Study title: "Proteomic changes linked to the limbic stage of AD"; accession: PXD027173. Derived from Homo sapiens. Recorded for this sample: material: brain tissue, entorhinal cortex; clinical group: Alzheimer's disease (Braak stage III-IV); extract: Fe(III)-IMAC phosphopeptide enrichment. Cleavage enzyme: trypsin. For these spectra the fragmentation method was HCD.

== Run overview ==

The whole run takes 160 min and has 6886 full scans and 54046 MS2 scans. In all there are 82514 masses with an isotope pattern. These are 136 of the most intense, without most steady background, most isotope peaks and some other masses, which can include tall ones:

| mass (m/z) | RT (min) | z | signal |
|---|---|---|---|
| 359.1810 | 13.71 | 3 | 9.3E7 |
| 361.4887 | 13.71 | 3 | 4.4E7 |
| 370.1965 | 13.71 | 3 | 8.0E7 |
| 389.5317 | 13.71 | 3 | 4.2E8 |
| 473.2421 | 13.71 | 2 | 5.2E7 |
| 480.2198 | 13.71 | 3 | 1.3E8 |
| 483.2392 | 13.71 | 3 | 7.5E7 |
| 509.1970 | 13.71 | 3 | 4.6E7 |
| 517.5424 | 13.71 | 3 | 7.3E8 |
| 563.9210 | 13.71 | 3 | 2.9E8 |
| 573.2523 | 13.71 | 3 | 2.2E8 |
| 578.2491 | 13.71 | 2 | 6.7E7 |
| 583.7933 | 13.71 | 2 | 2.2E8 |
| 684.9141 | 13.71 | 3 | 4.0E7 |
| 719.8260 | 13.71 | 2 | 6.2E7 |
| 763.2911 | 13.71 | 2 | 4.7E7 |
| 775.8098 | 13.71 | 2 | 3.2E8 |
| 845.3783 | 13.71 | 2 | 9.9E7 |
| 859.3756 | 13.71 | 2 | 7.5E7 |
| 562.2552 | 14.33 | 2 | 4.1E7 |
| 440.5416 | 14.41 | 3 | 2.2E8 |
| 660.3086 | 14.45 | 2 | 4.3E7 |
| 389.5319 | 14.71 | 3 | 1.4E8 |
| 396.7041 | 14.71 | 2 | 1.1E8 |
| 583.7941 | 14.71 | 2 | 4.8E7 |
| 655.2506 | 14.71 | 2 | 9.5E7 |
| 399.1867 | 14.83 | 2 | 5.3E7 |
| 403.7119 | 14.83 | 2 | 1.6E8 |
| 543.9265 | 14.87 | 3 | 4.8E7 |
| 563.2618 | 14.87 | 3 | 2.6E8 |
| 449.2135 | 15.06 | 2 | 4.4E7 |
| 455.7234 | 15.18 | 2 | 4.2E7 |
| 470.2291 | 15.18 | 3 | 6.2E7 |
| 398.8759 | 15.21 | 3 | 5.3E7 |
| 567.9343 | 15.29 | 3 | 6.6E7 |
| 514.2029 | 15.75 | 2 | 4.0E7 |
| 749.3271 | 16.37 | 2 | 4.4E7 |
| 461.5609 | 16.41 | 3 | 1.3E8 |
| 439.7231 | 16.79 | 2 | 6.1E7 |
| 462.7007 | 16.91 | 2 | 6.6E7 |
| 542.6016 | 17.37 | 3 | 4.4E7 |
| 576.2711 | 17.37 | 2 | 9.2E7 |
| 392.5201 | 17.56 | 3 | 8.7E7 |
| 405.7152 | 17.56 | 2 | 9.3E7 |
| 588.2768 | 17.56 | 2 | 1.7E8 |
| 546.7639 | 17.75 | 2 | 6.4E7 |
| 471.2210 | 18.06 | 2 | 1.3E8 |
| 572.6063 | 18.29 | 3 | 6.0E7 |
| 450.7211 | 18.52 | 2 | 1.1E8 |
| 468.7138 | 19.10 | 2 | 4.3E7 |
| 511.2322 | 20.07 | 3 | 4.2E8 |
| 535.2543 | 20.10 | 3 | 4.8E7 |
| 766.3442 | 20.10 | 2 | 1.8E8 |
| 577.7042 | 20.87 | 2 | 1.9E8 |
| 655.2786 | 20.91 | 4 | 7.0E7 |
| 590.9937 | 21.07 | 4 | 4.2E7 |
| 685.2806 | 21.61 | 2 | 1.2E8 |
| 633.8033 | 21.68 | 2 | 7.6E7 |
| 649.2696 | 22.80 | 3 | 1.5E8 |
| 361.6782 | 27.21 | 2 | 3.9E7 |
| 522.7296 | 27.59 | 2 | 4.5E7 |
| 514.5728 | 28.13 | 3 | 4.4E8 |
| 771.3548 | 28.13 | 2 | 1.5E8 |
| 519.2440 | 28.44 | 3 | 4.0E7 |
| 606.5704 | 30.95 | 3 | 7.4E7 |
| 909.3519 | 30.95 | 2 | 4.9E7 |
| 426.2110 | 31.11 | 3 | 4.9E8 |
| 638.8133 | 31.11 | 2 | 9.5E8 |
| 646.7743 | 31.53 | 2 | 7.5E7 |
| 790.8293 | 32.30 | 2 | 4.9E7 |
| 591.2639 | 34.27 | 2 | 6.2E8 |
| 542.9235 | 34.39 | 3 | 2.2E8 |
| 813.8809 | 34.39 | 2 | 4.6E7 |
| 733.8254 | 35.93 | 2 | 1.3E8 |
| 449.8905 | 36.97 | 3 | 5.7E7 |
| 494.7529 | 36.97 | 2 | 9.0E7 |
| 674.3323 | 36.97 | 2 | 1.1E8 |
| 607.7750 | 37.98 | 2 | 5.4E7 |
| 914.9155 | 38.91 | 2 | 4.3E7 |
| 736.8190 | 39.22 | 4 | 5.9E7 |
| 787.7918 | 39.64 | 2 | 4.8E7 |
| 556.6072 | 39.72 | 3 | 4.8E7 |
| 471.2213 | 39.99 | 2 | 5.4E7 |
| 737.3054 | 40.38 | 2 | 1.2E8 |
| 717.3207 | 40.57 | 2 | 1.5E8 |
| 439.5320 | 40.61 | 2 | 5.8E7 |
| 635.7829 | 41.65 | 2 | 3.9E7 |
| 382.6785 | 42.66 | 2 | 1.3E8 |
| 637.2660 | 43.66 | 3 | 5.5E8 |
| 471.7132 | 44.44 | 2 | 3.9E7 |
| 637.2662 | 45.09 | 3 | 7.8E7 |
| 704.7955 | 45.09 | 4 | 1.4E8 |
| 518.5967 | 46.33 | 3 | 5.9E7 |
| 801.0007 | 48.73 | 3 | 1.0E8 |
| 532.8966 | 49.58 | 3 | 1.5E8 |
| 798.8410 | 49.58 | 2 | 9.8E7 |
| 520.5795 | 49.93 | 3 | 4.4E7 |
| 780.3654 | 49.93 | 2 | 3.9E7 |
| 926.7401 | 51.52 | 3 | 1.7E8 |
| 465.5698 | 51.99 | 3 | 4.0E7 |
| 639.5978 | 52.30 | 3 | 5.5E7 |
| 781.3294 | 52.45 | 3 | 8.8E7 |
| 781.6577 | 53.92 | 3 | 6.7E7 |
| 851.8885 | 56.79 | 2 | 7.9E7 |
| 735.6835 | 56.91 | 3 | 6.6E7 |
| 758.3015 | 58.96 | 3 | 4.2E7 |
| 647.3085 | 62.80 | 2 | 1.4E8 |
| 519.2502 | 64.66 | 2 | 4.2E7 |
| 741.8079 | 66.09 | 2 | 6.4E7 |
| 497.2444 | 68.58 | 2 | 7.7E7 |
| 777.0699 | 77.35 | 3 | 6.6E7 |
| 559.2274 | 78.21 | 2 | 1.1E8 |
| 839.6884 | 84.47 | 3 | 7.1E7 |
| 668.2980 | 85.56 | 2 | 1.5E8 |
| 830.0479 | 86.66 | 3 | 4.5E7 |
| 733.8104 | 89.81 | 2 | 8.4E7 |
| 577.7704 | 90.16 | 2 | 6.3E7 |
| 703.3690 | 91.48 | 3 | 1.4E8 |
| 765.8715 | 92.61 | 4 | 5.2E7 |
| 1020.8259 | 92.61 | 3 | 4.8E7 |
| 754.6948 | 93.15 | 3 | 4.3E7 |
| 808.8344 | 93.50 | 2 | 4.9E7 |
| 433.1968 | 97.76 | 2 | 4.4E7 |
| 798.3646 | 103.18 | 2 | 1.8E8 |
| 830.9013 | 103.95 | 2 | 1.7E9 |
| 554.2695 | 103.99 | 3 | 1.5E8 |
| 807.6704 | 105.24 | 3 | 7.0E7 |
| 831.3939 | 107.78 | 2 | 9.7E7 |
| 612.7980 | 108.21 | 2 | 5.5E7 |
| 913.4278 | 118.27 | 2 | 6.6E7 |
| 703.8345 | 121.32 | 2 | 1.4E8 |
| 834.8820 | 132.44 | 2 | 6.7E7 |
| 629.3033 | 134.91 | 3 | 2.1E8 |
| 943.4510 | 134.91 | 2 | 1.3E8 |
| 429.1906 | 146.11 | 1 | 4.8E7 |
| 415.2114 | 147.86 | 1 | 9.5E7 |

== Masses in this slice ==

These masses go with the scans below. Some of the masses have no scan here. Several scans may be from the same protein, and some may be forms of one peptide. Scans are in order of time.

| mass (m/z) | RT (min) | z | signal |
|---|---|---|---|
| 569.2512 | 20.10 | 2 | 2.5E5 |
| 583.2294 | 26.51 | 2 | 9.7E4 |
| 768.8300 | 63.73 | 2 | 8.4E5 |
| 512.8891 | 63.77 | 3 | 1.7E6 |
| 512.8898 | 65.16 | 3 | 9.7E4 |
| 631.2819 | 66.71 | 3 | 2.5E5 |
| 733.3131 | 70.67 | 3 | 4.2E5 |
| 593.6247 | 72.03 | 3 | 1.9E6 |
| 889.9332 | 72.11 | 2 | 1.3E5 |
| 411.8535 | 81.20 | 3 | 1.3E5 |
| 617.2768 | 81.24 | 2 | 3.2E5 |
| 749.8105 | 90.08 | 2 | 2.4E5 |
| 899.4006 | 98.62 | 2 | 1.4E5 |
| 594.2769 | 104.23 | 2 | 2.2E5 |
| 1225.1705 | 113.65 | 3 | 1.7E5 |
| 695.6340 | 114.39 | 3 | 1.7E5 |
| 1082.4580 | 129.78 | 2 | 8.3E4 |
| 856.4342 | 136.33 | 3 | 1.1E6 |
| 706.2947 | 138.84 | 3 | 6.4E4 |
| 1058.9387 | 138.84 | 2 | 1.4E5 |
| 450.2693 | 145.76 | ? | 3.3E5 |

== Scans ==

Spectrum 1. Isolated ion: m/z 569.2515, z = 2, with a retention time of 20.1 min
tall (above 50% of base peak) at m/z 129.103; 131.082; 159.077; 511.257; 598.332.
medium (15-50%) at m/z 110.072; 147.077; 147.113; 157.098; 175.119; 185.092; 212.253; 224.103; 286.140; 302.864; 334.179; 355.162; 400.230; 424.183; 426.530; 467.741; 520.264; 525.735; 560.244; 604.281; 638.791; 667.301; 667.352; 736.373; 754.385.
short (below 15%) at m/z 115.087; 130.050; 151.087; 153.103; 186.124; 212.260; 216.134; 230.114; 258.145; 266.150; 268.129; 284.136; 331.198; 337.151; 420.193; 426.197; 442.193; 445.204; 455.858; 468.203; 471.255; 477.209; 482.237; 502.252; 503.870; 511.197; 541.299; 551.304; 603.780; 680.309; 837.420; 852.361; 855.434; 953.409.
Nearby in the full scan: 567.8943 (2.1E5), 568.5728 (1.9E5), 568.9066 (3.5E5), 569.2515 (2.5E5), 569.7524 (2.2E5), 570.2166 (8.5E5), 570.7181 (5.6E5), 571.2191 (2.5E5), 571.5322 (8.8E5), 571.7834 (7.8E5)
Potential peptides:
  SPTSS(+79.97)PTPQR, 98%
Source protein: Dynamin-1 (DNM1, Q05193)
Ions assigned:
598.332 → y5
185.092 → b2
157.098 → a2
334.179 → y6-H3PO4^2
525.735 → y9^2
400.230 → y3
520.264 → p-H3PO4^2
286.140 → b3
754.385 → y7-H3PO4
175.119 → y1
667.352 → y6-H3PO4
560.244 → p-H2O^2
355.162 → b4-H2O
258.145 → a3
268.129 → b3-H2O
855.434 → y8-H3PO4
442.193 → b5-H3PO4
953.409 → y8
468.203 → y8-H2O^2
852.361 → y7
477.209 → y8^2

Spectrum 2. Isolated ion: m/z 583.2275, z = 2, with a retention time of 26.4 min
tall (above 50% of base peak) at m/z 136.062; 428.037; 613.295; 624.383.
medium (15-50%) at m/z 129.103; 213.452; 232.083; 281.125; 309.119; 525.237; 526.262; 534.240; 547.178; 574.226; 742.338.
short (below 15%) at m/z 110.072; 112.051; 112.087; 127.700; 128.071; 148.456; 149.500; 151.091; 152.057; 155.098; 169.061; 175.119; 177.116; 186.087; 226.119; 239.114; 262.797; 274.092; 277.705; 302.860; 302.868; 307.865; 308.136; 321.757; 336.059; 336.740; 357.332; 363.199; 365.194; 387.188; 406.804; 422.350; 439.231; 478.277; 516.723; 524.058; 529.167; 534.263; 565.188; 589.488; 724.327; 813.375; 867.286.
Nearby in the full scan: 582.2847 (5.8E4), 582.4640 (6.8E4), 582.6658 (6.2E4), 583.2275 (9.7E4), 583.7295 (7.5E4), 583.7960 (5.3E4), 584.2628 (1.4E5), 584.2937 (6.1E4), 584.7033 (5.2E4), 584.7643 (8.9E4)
Potential peptides:
  QGS(+79.97)AESYTSR, 99%
Source protein: Voltage-dependent L-type calcium channel subunit beta-1 (CACNB1, Q02641)
Ions assigned:
613.295 → y5
574.226 → p-H2O^2
742.338 → y6
526.262 → y4
534.240 → p-H3PO4^2
363.199 → y3
724.327 → y6-H2O
813.375 → y7
186.087 → b2
169.061 → b2-NH3
112.087 → immonium R-NH3
336.059 → b3-NH3
175.119 → y1

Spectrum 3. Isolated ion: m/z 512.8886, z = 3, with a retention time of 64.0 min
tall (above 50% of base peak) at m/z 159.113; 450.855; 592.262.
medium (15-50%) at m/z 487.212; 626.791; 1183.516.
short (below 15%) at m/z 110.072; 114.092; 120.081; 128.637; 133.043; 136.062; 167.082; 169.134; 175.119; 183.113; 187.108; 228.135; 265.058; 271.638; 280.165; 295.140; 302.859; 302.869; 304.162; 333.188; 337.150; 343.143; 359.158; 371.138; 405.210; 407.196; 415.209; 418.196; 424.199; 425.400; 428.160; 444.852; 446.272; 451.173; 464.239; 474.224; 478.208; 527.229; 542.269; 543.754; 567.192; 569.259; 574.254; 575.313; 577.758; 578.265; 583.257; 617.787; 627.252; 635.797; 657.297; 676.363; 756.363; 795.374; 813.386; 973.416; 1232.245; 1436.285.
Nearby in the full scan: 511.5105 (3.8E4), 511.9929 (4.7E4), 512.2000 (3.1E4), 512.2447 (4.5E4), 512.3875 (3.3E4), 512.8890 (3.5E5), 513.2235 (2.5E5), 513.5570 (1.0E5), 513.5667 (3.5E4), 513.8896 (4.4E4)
Potential peptides:
  SVPS(+79.97)LC(+57.02)GVDHTER, 99%
Source protein: Protein kinase C gamma type (PRKCG, P05129)
Ions assigned:
450.855 → y11^3
159.113 → a2
626.791 → y11-H3PO4^2
487.212 → y8^2
187.108 → b2
813.386 → y7
657.297 → y5
578.265 → y10-H3PO4^2
542.269 → y4
405.210 → y3
175.119 → y1
133.043 → immonium C(cam)
627.252 → y10^2
271.638 → y4^2
973.416 → y8
543.754 → y9^2
407.196 → y7^2
304.162 → y2
478.208 → y8-H2O^2
110.072 → immonium H
756.363 → y6
795.374 → y7-H2O

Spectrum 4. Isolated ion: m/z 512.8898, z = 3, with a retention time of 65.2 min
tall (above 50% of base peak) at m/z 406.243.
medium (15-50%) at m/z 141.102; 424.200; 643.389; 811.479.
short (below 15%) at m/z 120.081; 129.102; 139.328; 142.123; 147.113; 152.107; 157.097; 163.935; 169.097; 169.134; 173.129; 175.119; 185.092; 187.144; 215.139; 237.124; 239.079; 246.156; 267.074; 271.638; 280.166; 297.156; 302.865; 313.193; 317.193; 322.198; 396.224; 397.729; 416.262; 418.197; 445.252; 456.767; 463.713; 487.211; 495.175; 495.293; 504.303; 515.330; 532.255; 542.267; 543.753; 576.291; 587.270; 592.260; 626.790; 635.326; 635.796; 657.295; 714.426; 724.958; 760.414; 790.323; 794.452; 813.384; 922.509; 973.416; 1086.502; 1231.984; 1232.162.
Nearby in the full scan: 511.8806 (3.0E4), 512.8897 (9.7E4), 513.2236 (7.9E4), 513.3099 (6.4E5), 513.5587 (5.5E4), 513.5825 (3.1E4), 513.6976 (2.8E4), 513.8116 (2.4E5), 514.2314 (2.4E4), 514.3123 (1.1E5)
The same precursor as scan 3. A modification may sit on another residue here, which would move the fragments between the two sites. The peaks in common include scan 3's y1, y4, y4^2, y5, y7, y8, y8^2 and y9^2.
Potential peptides:
  S(+79.97)VPSLC(+57.02)GVDHTER, 90%
Source protein: Protein kinase C gamma type (PRKCG, P05129)
Ions assigned:
424.200 → y11^3
635.796 → y11^2
169.097 → b2-H3PO4
587.270 → y10^2
543.753 → y9^2
175.119 → y1
813.384 → y7
973.416 → y8
487.211 → y8^2
657.295 → y5
542.267 → y4
626.790 → y11-H2O^2
239.079 → a2
1086.502 → y9
267.074 → b2
271.638 → y4^2

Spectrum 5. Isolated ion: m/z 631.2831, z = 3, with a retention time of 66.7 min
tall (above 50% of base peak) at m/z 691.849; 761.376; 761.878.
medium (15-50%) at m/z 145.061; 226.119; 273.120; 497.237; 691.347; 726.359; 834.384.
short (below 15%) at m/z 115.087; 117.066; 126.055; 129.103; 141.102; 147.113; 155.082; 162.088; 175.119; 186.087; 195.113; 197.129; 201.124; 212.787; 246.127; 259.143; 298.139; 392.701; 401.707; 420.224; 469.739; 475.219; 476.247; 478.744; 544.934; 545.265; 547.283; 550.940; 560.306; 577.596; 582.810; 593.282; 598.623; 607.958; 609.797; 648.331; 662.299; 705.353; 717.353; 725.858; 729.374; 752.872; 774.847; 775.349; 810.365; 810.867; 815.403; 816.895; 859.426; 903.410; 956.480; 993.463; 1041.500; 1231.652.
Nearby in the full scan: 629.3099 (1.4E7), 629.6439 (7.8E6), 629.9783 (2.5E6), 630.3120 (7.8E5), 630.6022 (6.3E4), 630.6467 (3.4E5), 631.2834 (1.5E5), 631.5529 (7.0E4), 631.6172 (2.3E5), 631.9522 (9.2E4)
Potential peptides:
  SGQAS(+79.97)PSRPESPRPPFD, 90%
Source protein: Dynamin-1 (DNM1, Q05193)
Ions assigned:
761.878 → y14-H3PO4^2 13C
761.376 → y14-H3PO4^2
691.849 → y12^2 13C
691.347 → y12^2
273.120 → b3
145.061 → b2
725.858 → y13-H3PO4^2
117.066 → a2
1041.500 → y9
775.349 → y13^2 13C
774.847 → y13^2
810.365 → y14^2
475.219 → y4
815.403 → y7
598.623 → p-H3PO4^3

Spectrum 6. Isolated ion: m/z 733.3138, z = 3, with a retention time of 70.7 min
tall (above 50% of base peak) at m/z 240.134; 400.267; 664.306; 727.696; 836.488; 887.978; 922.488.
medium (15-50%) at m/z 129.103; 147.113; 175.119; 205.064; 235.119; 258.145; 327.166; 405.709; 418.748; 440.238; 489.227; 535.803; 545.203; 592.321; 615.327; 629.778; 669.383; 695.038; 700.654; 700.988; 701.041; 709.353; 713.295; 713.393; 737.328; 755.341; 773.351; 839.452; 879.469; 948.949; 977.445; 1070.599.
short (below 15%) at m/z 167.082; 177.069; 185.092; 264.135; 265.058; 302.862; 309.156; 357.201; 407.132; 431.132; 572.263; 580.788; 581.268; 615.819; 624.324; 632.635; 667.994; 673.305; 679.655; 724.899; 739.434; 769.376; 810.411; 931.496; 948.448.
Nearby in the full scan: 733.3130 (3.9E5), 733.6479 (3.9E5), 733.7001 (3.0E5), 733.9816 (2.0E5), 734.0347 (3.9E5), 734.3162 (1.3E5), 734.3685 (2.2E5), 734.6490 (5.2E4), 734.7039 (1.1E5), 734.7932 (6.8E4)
Potential peptides:
  M(+15.99)GPSSSPIPS(+79.97)PSPS(+79.97)PTDPKR, 55%
  M(+15.99)GPSSSPIPSPS(+79.97)PS(+79.97)PTDPKR, 30%
Source protein: Protein kinase C gamma type (PRKCG, P05129)
Ions assigned (first sequence):
664.306 → y12-H3PO4^2
400.267 → y3
489.227 → y8^2
440.238 → y8-H3PO4^2
773.351 → b8
713.295 → y12^2
700.988 → p-H3PO4^3 13C
205.064 → b2
879.469 → y8-H3PO4
709.353 → b8-CH4SO
713.393 → y6
977.445 → y8
948.949 → y18-H3PO4^2 13C
175.119 → y1
755.341 → b8-H2O
700.654 → p-H3PO4^3
545.203 → b6-H2O
177.069 → a2
769.376 → y14-H3PO4^2
357.201 → y6^2
581.268 → y10^2
948.448 → y18-H3PO4^2
572.263 → y10-H2O^2

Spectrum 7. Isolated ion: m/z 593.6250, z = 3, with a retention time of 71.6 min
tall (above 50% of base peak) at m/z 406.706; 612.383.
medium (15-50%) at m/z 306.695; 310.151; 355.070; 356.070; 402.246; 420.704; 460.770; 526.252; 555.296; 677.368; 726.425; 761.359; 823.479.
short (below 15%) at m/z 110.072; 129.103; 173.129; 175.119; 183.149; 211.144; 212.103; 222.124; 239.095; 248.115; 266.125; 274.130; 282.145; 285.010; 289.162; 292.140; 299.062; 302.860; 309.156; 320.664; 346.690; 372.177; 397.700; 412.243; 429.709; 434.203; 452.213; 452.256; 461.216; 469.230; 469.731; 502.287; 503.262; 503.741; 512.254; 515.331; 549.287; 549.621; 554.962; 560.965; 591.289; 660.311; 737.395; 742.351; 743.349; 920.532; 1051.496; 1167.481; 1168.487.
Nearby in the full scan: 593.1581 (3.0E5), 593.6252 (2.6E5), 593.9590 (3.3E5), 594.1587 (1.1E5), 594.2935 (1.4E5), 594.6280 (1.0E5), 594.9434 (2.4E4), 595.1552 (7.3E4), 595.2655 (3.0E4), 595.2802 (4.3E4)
Potential peptides:
  ATHPPSST(+79.97)PPNPLLNR, 90%
  ATHPPSS(+79.97)TPPNPLLNR, 10%
Source protein: Voltage-dependent L-type calcium channel subunit beta-1 (CACNB1, Q02641)
Ions assigned (first sequence):
612.383 → y5
823.479 → y7
306.695 → y5^2
460.770 → y8^2
310.151 → b3
761.359 → b8-H3PO4
402.246 → y3
726.425 → y6
110.072 → immonium H
515.331 → y4
175.119 → y1
309.156 → int PPN
212.103 → int PN
412.243 → y7^2
292.140 → b3-H2O
429.709 → b9-H3PO4^2
289.162 → y2
591.289 → b6
920.532 → y8
1168.487 → b11 13C
1167.481 → b11
282.145 → int PPS
452.256 → y8-NH3^2
183.149 → int PL-CO
502.287 → y9-H3PO4^2
560.965 → p-H3PO4^3
211.144 → int PL
660.311 → b7-H2O

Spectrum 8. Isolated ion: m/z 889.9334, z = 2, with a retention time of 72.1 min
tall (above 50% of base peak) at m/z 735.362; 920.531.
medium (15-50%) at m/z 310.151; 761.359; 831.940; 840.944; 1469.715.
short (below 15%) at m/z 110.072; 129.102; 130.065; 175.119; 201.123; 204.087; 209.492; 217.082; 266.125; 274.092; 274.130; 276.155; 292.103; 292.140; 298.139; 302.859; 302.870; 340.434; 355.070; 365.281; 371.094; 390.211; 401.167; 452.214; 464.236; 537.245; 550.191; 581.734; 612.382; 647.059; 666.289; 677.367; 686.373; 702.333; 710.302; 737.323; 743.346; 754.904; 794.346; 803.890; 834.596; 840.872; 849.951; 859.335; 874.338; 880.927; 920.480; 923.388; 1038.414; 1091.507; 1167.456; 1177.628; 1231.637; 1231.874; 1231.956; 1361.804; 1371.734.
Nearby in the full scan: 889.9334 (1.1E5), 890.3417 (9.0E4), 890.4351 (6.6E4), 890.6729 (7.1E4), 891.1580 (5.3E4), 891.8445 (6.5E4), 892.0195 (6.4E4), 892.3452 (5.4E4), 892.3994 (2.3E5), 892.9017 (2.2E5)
Same neutral mass as scan 7, in a different charge state and at about the same time. Recurring here: that scan's b3, y1, y5 and y8.
Potential peptides:
  ATHPPSST(+79.97)PPNPLLNR, 60%
  ATHPPS(+79.97)STPPNPLLNR, 20%
  ATHPPSS(+79.97)TPPNPLLNR, 10%
Source protein: Voltage-dependent L-type calcium channel subunit beta-1 (CACNB1, Q02641)
Ions assigned (first sequence):
920.531 → y8
735.362 → y13^2
761.359 → b8-H3PO4
840.944 → p-H3PO4^2
310.151 → b3
1469.715 → y13
880.927 → p-H2O^2
175.119 → y1
803.890 → y14^2
110.072 → immonium H
686.373 → y13-H3PO4^2
292.140 → b3-H2O
550.191 → int PPSST(+79.97)
1177.628 → y11-H3PO4
859.335 → b8
612.382 → y5
754.904 → y14-H3PO4^2
1371.734 → y13-H3PO4

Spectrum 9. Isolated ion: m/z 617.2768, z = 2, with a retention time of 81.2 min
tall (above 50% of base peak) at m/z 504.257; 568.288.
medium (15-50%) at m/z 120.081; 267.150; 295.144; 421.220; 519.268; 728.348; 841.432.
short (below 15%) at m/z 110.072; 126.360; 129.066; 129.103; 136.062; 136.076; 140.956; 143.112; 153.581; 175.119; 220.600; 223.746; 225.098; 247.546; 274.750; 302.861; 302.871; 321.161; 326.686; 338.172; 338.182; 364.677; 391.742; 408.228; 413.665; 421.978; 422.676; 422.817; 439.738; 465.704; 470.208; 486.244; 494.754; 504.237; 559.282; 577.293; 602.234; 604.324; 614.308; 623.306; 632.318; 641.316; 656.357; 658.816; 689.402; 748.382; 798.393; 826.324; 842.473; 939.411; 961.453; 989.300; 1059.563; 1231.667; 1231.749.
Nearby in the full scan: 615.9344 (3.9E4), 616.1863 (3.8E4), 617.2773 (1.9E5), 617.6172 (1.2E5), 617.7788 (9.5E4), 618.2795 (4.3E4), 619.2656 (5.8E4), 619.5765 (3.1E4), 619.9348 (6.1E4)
Potential peptides:
  FFLSHPS(+79.97)YR, 99%
Source protein: Dynamin-1 (DNM1, Q05193)
Ions assigned:
568.288 → p-H3PO4^2
504.257 → y4-H3PO4
267.150 → a2
120.081 → immonium F
728.348 → y6-H3PO4
295.144 → b2
421.220 → y7-H3PO4^2
841.432 → y7-H3PO4
338.182 → y2
494.754 → y8-H3PO4^2
641.316 → y5-H3PO4
175.119 → y1
604.324 → a5
110.072 → immonium H
364.677 → y6-H3PO4^2
614.308 → b5-H2O
632.318 → b5
408.228 → b3
826.324 → y6
602.234 → y4
470.208 → y7^2
939.411 → y7
413.665 → y6^2
225.098 → int SH
798.393 → b7-H3PO4
136.076 → immonium Y
961.453 → b8-H3PO4

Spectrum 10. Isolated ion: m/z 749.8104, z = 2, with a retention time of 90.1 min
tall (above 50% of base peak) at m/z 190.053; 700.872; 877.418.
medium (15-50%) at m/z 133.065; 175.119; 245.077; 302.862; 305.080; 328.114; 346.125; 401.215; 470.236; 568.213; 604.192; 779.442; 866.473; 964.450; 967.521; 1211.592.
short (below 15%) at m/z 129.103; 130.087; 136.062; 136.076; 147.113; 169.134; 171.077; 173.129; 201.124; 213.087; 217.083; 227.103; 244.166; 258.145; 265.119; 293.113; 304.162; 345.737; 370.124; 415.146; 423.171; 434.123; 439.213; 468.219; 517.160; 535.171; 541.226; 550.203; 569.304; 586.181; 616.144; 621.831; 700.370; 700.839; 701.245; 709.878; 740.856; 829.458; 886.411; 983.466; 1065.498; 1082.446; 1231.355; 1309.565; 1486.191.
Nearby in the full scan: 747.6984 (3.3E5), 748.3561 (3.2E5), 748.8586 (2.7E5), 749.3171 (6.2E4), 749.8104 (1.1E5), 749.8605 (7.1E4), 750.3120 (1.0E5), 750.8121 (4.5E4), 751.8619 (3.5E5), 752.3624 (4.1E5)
Potential peptides:
  (+42.01)-M(+15.99)DETSPLVS(+79.97)PER, 99%
Source protein: Phosphatidylinositol 4-kinase type 2-alpha (PI4K2A, Q9BTU6)
Ions assigned:
190.053 → b1
877.418 → y7
779.442 → y7-H3PO4
245.077 → int DE
401.215 → y3
305.080 → b2
568.213 → y4
866.473 → y8-H3PO4
967.521 → y9-H3PO4
470.236 → y4-H3PO4
604.192 → b5-H2O
1211.592 → y11-H3PO4
328.114 → int DET-H2O
175.119 → y1
346.125 → int DET
964.450 → y8
535.171 → b4
1065.498 → y9
434.123 → b3
1309.565 → y11
517.160 → b4-H2O
569.304 → y5-H3PO4
304.162 → y2
217.083 → int DE-CO
439.213 → y7^2
370.124 → b3-CH4SO
550.203 → y4-H2O
227.103 → int PE
701.245 → b6-H2O

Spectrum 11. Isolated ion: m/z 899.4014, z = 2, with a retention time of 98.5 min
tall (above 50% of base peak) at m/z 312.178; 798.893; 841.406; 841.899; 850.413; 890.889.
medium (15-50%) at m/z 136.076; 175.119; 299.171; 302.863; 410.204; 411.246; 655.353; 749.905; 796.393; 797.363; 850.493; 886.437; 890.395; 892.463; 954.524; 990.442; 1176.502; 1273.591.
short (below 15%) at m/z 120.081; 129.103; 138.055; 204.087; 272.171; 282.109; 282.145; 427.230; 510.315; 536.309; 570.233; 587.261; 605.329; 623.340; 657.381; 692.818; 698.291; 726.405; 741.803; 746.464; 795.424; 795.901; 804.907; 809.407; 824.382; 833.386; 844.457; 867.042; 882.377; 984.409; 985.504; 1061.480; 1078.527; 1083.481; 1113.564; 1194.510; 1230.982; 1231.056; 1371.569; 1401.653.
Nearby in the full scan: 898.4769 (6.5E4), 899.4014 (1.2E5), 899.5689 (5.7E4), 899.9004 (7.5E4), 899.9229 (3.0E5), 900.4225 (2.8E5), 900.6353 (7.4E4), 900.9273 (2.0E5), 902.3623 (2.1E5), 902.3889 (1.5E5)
Potential peptides:
  QGLQC(+57.02)QVC(+57.02)S(+79.97)FVVHR, 99%
Source protein: Protein kinase C gamma type (PRKCG, P05129)
Ions assigned:
890.889 → p-NH3^2
850.413 → p-H3PO4^2
312.178 → y2
890.395 → p-H2O^2
886.437 → y7-H3PO4
411.246 → y3
175.119 → y1
797.363 → b7-NH3
410.204 → b4-NH3
299.171 → b3
1273.591 → y10-H3PO4
570.233 → b5-NH3
985.504 → y8-H3PO4
510.315 → y4
824.382 → y6
1194.510 → y9-NH3
984.409 → y7
726.405 → y6-H3PO4
1083.481 → y8
657.381 → y5
698.291 → b6-NH3
282.145 → b3-NH3
427.230 → b4
587.261 → b5
1401.653 → y11-H3PO4
1371.569 → y10
120.081 → immonium F
1113.564 → y9-H3PO4
741.803 → y11-NH3^2

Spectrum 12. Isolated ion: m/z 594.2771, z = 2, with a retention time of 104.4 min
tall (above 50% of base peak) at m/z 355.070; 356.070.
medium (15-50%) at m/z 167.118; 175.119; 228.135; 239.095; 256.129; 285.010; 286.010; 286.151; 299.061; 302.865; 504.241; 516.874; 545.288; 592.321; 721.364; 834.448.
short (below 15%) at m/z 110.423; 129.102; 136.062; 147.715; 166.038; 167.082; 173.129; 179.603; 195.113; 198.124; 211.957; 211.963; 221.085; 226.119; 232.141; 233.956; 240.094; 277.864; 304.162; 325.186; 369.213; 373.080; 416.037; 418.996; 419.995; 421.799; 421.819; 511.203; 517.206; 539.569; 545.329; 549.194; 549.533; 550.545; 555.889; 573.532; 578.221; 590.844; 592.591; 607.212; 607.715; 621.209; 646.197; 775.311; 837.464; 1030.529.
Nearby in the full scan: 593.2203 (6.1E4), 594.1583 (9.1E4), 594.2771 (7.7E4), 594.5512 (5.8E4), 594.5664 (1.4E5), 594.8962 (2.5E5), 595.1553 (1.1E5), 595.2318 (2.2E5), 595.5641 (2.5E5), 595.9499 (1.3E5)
Potential peptides:
  SS(+79.97)VLENFVGR, 60%
  S(+79.97)SVLENFVGR, 40%
Source protein: Dynamin-1 (DNM1, Q05193) (or a close relative)
Ions assigned (first sequence):
721.364 → y6
834.448 → y7
256.129 → b3-H3PO4
175.119 → y1
592.321 → y5
545.288 → p-H3PO4^2
232.141 → y2
369.213 → b4-H3PO4
578.221 → b5-H2O

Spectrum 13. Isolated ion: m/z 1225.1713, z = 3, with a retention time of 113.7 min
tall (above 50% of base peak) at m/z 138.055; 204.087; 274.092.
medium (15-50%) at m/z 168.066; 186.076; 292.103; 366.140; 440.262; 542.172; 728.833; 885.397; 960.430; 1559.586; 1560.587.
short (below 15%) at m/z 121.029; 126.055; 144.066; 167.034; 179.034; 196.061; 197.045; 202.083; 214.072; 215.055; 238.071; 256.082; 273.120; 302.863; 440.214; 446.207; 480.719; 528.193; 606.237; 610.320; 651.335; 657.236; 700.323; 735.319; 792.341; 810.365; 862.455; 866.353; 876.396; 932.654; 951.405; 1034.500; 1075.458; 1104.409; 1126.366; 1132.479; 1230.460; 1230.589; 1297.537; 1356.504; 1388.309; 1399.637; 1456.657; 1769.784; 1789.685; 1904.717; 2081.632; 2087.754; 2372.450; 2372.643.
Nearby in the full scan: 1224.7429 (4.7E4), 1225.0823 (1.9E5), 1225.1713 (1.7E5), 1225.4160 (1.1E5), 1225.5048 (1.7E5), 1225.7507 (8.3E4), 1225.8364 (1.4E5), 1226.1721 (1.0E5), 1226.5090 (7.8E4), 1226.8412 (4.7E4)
Potential peptides:
  NSAYTELGDSC(+57.02)VDM(+15.99)ETDPSEGPGLGDPAGGGT(+79.97)PPAR, 90%
Source protein: Voltage-dependent L-type calcium channel subunit beta-1 (CACNB1, Q02641)
Ions assigned:
440.262 → y4
960.430 → y10
728.833 → y16^2
885.397 → y19^2
1132.479 → y12
700.323 → y15^2
480.719 → y10^2
273.120 → b3
1904.717 → b17
792.341 → y8
1456.657 → y16
440.214 → int PGLGD
862.455 → y10-H3PO4
735.319 → y7
1399.637 → y15
1769.784 → y19
1789.685 → b16
951.405 → b9
202.083 → b2
1034.500 → y12-H3PO4
1075.458 → y11
876.396 → y19-H2O^2
651.335 → y15-H3PO4^2
1297.537 → b12

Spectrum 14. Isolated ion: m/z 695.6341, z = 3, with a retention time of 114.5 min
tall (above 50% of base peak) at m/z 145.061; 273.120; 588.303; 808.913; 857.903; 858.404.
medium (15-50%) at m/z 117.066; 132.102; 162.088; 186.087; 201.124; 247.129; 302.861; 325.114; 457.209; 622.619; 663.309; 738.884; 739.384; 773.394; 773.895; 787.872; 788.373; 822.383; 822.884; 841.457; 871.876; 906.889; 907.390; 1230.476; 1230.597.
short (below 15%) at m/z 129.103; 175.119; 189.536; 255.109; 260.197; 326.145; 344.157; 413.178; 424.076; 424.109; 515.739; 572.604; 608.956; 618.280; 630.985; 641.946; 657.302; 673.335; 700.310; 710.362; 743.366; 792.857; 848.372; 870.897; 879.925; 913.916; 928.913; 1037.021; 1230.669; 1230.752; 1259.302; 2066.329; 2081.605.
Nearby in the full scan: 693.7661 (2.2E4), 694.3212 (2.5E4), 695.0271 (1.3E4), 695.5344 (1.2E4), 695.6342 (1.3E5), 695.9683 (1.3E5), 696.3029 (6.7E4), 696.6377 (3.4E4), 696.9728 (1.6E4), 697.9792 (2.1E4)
Against scan 5, the neutral mass is about 193.05 Da heavier. Shared peaks include scan 5's b2 and b3. Moved by the same mass, divided by the ion's charge: that scan's y12^2 to 787.872 (y13^2 here), y14^2 to 906.889 (y15^2 here).
Potential peptides:
  SGQAS(+79.97)PSRPES(+79.97)PRPPFDL, 85%
  SGQAS(+79.97)PS(+79.97)RPESPRPPFDL, 5%
Source protein: Dynamin-1 (DNM1, Q05193)
Ions assigned (first sequence):
858.404 → y15-H3PO4^2 13C
588.303 → y5
145.061 → b2
273.120 → b3
857.903 → y15-H3PO4^2
739.384 → y13-H3PO4^2 13C
841.457 → y7
788.373 → y13^2 13C
787.872 → y13^2
738.884 → y13-H3PO4^2
907.390 → y15^2 13C
132.102 → y1
117.066 → a2
822.383 → y14-H3PO4^2
247.129 → y2
906.889 → y15^2
457.209 → int PPFD
344.157 → b4
255.109 → b3-H2O
413.178 → b5-H3PO4
700.310 → b13-H3PO4^2
326.145 → b4-H2O
870.897 → b16-H3PO4^2
710.362 → int PRPPFD

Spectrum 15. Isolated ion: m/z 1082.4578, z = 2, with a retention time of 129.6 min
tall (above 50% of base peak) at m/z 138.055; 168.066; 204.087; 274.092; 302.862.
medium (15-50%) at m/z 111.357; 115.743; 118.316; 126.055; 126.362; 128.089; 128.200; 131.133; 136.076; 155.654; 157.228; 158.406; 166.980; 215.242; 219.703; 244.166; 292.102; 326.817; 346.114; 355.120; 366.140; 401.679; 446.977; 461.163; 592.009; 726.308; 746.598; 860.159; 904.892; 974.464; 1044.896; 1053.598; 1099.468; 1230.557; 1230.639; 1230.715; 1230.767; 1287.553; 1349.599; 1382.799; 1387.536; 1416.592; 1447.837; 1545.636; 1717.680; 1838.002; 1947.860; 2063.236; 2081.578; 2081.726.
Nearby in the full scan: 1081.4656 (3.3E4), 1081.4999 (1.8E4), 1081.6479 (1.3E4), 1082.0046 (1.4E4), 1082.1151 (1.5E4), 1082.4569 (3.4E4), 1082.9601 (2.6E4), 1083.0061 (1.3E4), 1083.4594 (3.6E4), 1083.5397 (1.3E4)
Potential peptides:
  FGLEGDEESTMLEESVS(+79.97)PK, 80%
  FGLEGDEESTMLEES(+79.97)VSPK, 10%
Source protein: Talin-2 (TLN2, Q9Y4G6)
Ions assigned (first sequence):
1287.553 → y11
244.166 → y2
1717.680 → y15
1545.636 → y13
726.308 → y6
1099.468 → y9
1416.592 → y12

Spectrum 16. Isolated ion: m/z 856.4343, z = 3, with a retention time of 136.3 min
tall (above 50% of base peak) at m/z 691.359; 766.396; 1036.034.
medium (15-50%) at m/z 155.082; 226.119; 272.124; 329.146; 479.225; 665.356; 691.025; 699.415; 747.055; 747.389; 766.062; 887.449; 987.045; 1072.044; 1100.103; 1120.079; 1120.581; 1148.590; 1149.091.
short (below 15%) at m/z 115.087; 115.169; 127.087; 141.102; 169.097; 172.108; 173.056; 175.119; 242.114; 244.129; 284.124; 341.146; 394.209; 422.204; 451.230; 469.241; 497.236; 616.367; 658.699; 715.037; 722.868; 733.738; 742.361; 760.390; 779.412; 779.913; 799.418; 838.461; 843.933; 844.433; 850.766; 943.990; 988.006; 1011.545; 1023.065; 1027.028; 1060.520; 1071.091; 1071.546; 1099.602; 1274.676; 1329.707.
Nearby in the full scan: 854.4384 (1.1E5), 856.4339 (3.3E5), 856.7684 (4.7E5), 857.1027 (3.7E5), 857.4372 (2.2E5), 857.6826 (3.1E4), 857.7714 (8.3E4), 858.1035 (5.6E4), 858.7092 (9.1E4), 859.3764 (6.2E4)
Potential peptides:
  N(+0.98)GVGPAPSLSELDLRPPS(+79.97)PINLSR, 90%
Source protein: Proline-rich transmembrane protein 3 (PRRT3, Q5FWE3)
Ions assigned:
1036.034 → y18^2
766.396 → y21^3 13C
987.045 → y18-H3PO4^2
1120.581 → y20^2 13C
1149.091 → y21^2 13C
699.415 → y6
665.356 → y11^2
887.449 → y15^2
1120.079 → y20^2
766.062 → y21^3
1148.590 → y21^2
272.124 → b3
226.119 → int GPA
1100.103 → y21-H3PO4^2 13C
329.146 → b4
479.225 → b6-H2O
155.082 → int GP
1072.044 → y19^2 13C
1071.091 → y20-H3PO4^2
497.236 → b6
850.766 → p-NH3^3
169.097 → int PA
1060.520 → y9
1099.602 → y21-H3PO4^2
779.913 → y13^2 13C
469.241 → a6
244.129 → a3
616.367 → y11-H3PO4^2
127.087 → int GP-CO
943.990 → y16^2
779.412 → y13^2
1071.546 → y19^2
844.433 → y14^2 13C
1027.028 → y18-H2O^2
173.056 → b2
838.461 → y15-H3PO4^2
843.933 → y14^2
141.102 → int PA-CO
1329.707 → y11
722.868 → y12^2
175.119 → y1

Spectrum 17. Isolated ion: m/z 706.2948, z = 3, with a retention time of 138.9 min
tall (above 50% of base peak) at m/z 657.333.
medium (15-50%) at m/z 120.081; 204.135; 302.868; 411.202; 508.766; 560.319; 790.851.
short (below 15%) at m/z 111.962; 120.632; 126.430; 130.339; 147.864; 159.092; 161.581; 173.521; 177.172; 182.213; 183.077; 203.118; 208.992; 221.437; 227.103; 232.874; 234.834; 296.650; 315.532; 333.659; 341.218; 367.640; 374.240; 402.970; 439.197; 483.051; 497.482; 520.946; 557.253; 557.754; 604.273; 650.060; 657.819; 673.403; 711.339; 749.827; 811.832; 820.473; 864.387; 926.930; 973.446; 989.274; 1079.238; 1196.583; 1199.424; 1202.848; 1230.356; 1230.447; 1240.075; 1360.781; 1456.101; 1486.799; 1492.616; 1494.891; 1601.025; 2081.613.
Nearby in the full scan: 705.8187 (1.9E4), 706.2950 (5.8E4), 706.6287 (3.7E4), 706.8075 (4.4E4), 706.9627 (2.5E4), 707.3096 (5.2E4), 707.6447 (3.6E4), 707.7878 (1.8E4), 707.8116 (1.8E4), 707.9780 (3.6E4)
Potential peptides:
  (-17.03)-QPT(+79.97)FC(+57.02)SHC(+57.02)TDFIWGIGK, 98%
Source protein: Protein kinase C gamma type (PRKCG, P05129)
Ions assigned:
560.319 → y5
120.081 → immonium F
790.851 → y13^2
204.135 → y2
673.403 → y6
374.240 → y4
864.387 → y14^2
820.473 → y7
159.092 → immonium W
1199.424 → b10-H3PO4
1196.583 → y10
439.197 → b4-H3PO4

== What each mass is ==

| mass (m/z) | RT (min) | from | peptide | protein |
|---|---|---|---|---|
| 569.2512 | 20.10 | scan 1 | SPTSS(+79.97)PTPQR | DNM1 |
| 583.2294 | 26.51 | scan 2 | QGS(+79.97)AESYTSR | CACNB1 |
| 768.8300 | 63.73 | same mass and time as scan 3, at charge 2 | SVPS(+79.97)LC(+57.02)GVDHTER | PRKCG |
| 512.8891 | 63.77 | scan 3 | SVPS(+79.97)LC(+57.02)GVDHTER | PRKCG |
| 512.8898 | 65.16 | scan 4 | S(+79.97)VPSLC(+57.02)GVDHTER | PRKCG |
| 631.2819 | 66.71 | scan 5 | SGQAS(+79.97)PSRPESPRPPFD | DNM1 |
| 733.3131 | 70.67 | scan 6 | M(+15.99)GPSSSPIPS(+79.97)PSPS(+79.97)PTDPKR (site uncertain) | PRKCG |
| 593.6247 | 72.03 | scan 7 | ATHPPSST(+79.97)PPNPLLNR (site uncertain) | CACNB1 |
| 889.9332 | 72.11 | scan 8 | ATHPPSST(+79.97)PPNPLLNR (site uncertain) | CACNB1 |
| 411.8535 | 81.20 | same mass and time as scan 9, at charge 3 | FFLSHPS(+79.97)YR | DNM1 |
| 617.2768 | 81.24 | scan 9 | FFLSHPS(+79.97)YR | DNM1 |
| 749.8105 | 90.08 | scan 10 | (+42.01)-M(+15.99)DETSPLVS(+79.97)PER | PI4K2A |
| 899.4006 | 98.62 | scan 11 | QGLQC(+57.02)QVC(+57.02)S(+79.97)FVVHR | PRKCG |
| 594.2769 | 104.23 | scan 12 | SS(+79.97)VLENFVGR (site uncertain) | DNM1 (or a close relative) |
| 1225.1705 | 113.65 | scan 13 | NSAYTELGDSC(+57.02)VDM(+15.99)ETDPSEGPGLGDPAGGGT(+79.97)PPAR | CACNB1 |
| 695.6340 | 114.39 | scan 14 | SGQAS(+79.97)PSRPES(+79.97)PRPPFDL (site uncertain) | DNM1 |
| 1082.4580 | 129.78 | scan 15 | FGLEGDEESTMLEESVS(+79.97)PK (site uncertain) | TLN2 |
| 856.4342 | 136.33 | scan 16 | N(+0.98)GVGPAPSLSELDLRPPS(+79.97)PINLSR | PRRT3 |
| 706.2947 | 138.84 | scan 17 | (-17.03)-QPT(+79.97)FC(+57.02)SHC(+57.02)TDFIWGIGK | PRKCG |
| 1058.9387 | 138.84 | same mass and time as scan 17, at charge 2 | (-17.03)-QPT(+79.97)FC(+57.02)SHC(+57.02)TDFIWGIGK | PRKCG |
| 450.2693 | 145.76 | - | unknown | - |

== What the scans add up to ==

- Scans 1, 5, 9, 12 and 14: 5 peptides of Dynamin-1 (DNM1, Q05193). These scans cover residues 45-54, 258-266, 774-783 and 847-864 of its 864 residues. 1 of the peptides could also come from a close relative.
- Scans 2, 7, 8 and 13: 3 peptides of Voltage-dependent L-type calcium channel subunit beta-1 (CACNB1, Q02641). These scans cover residues 57-66, 411-426 and 509-544 of its 598 residues.
- Scans 3, 4, 6, 11 and 17: 4 peptides of Protein kinase C gamma type (PRKCG, P05129). These scans cover residues 45-75, 145-157 and 317-336 of its 697 residues.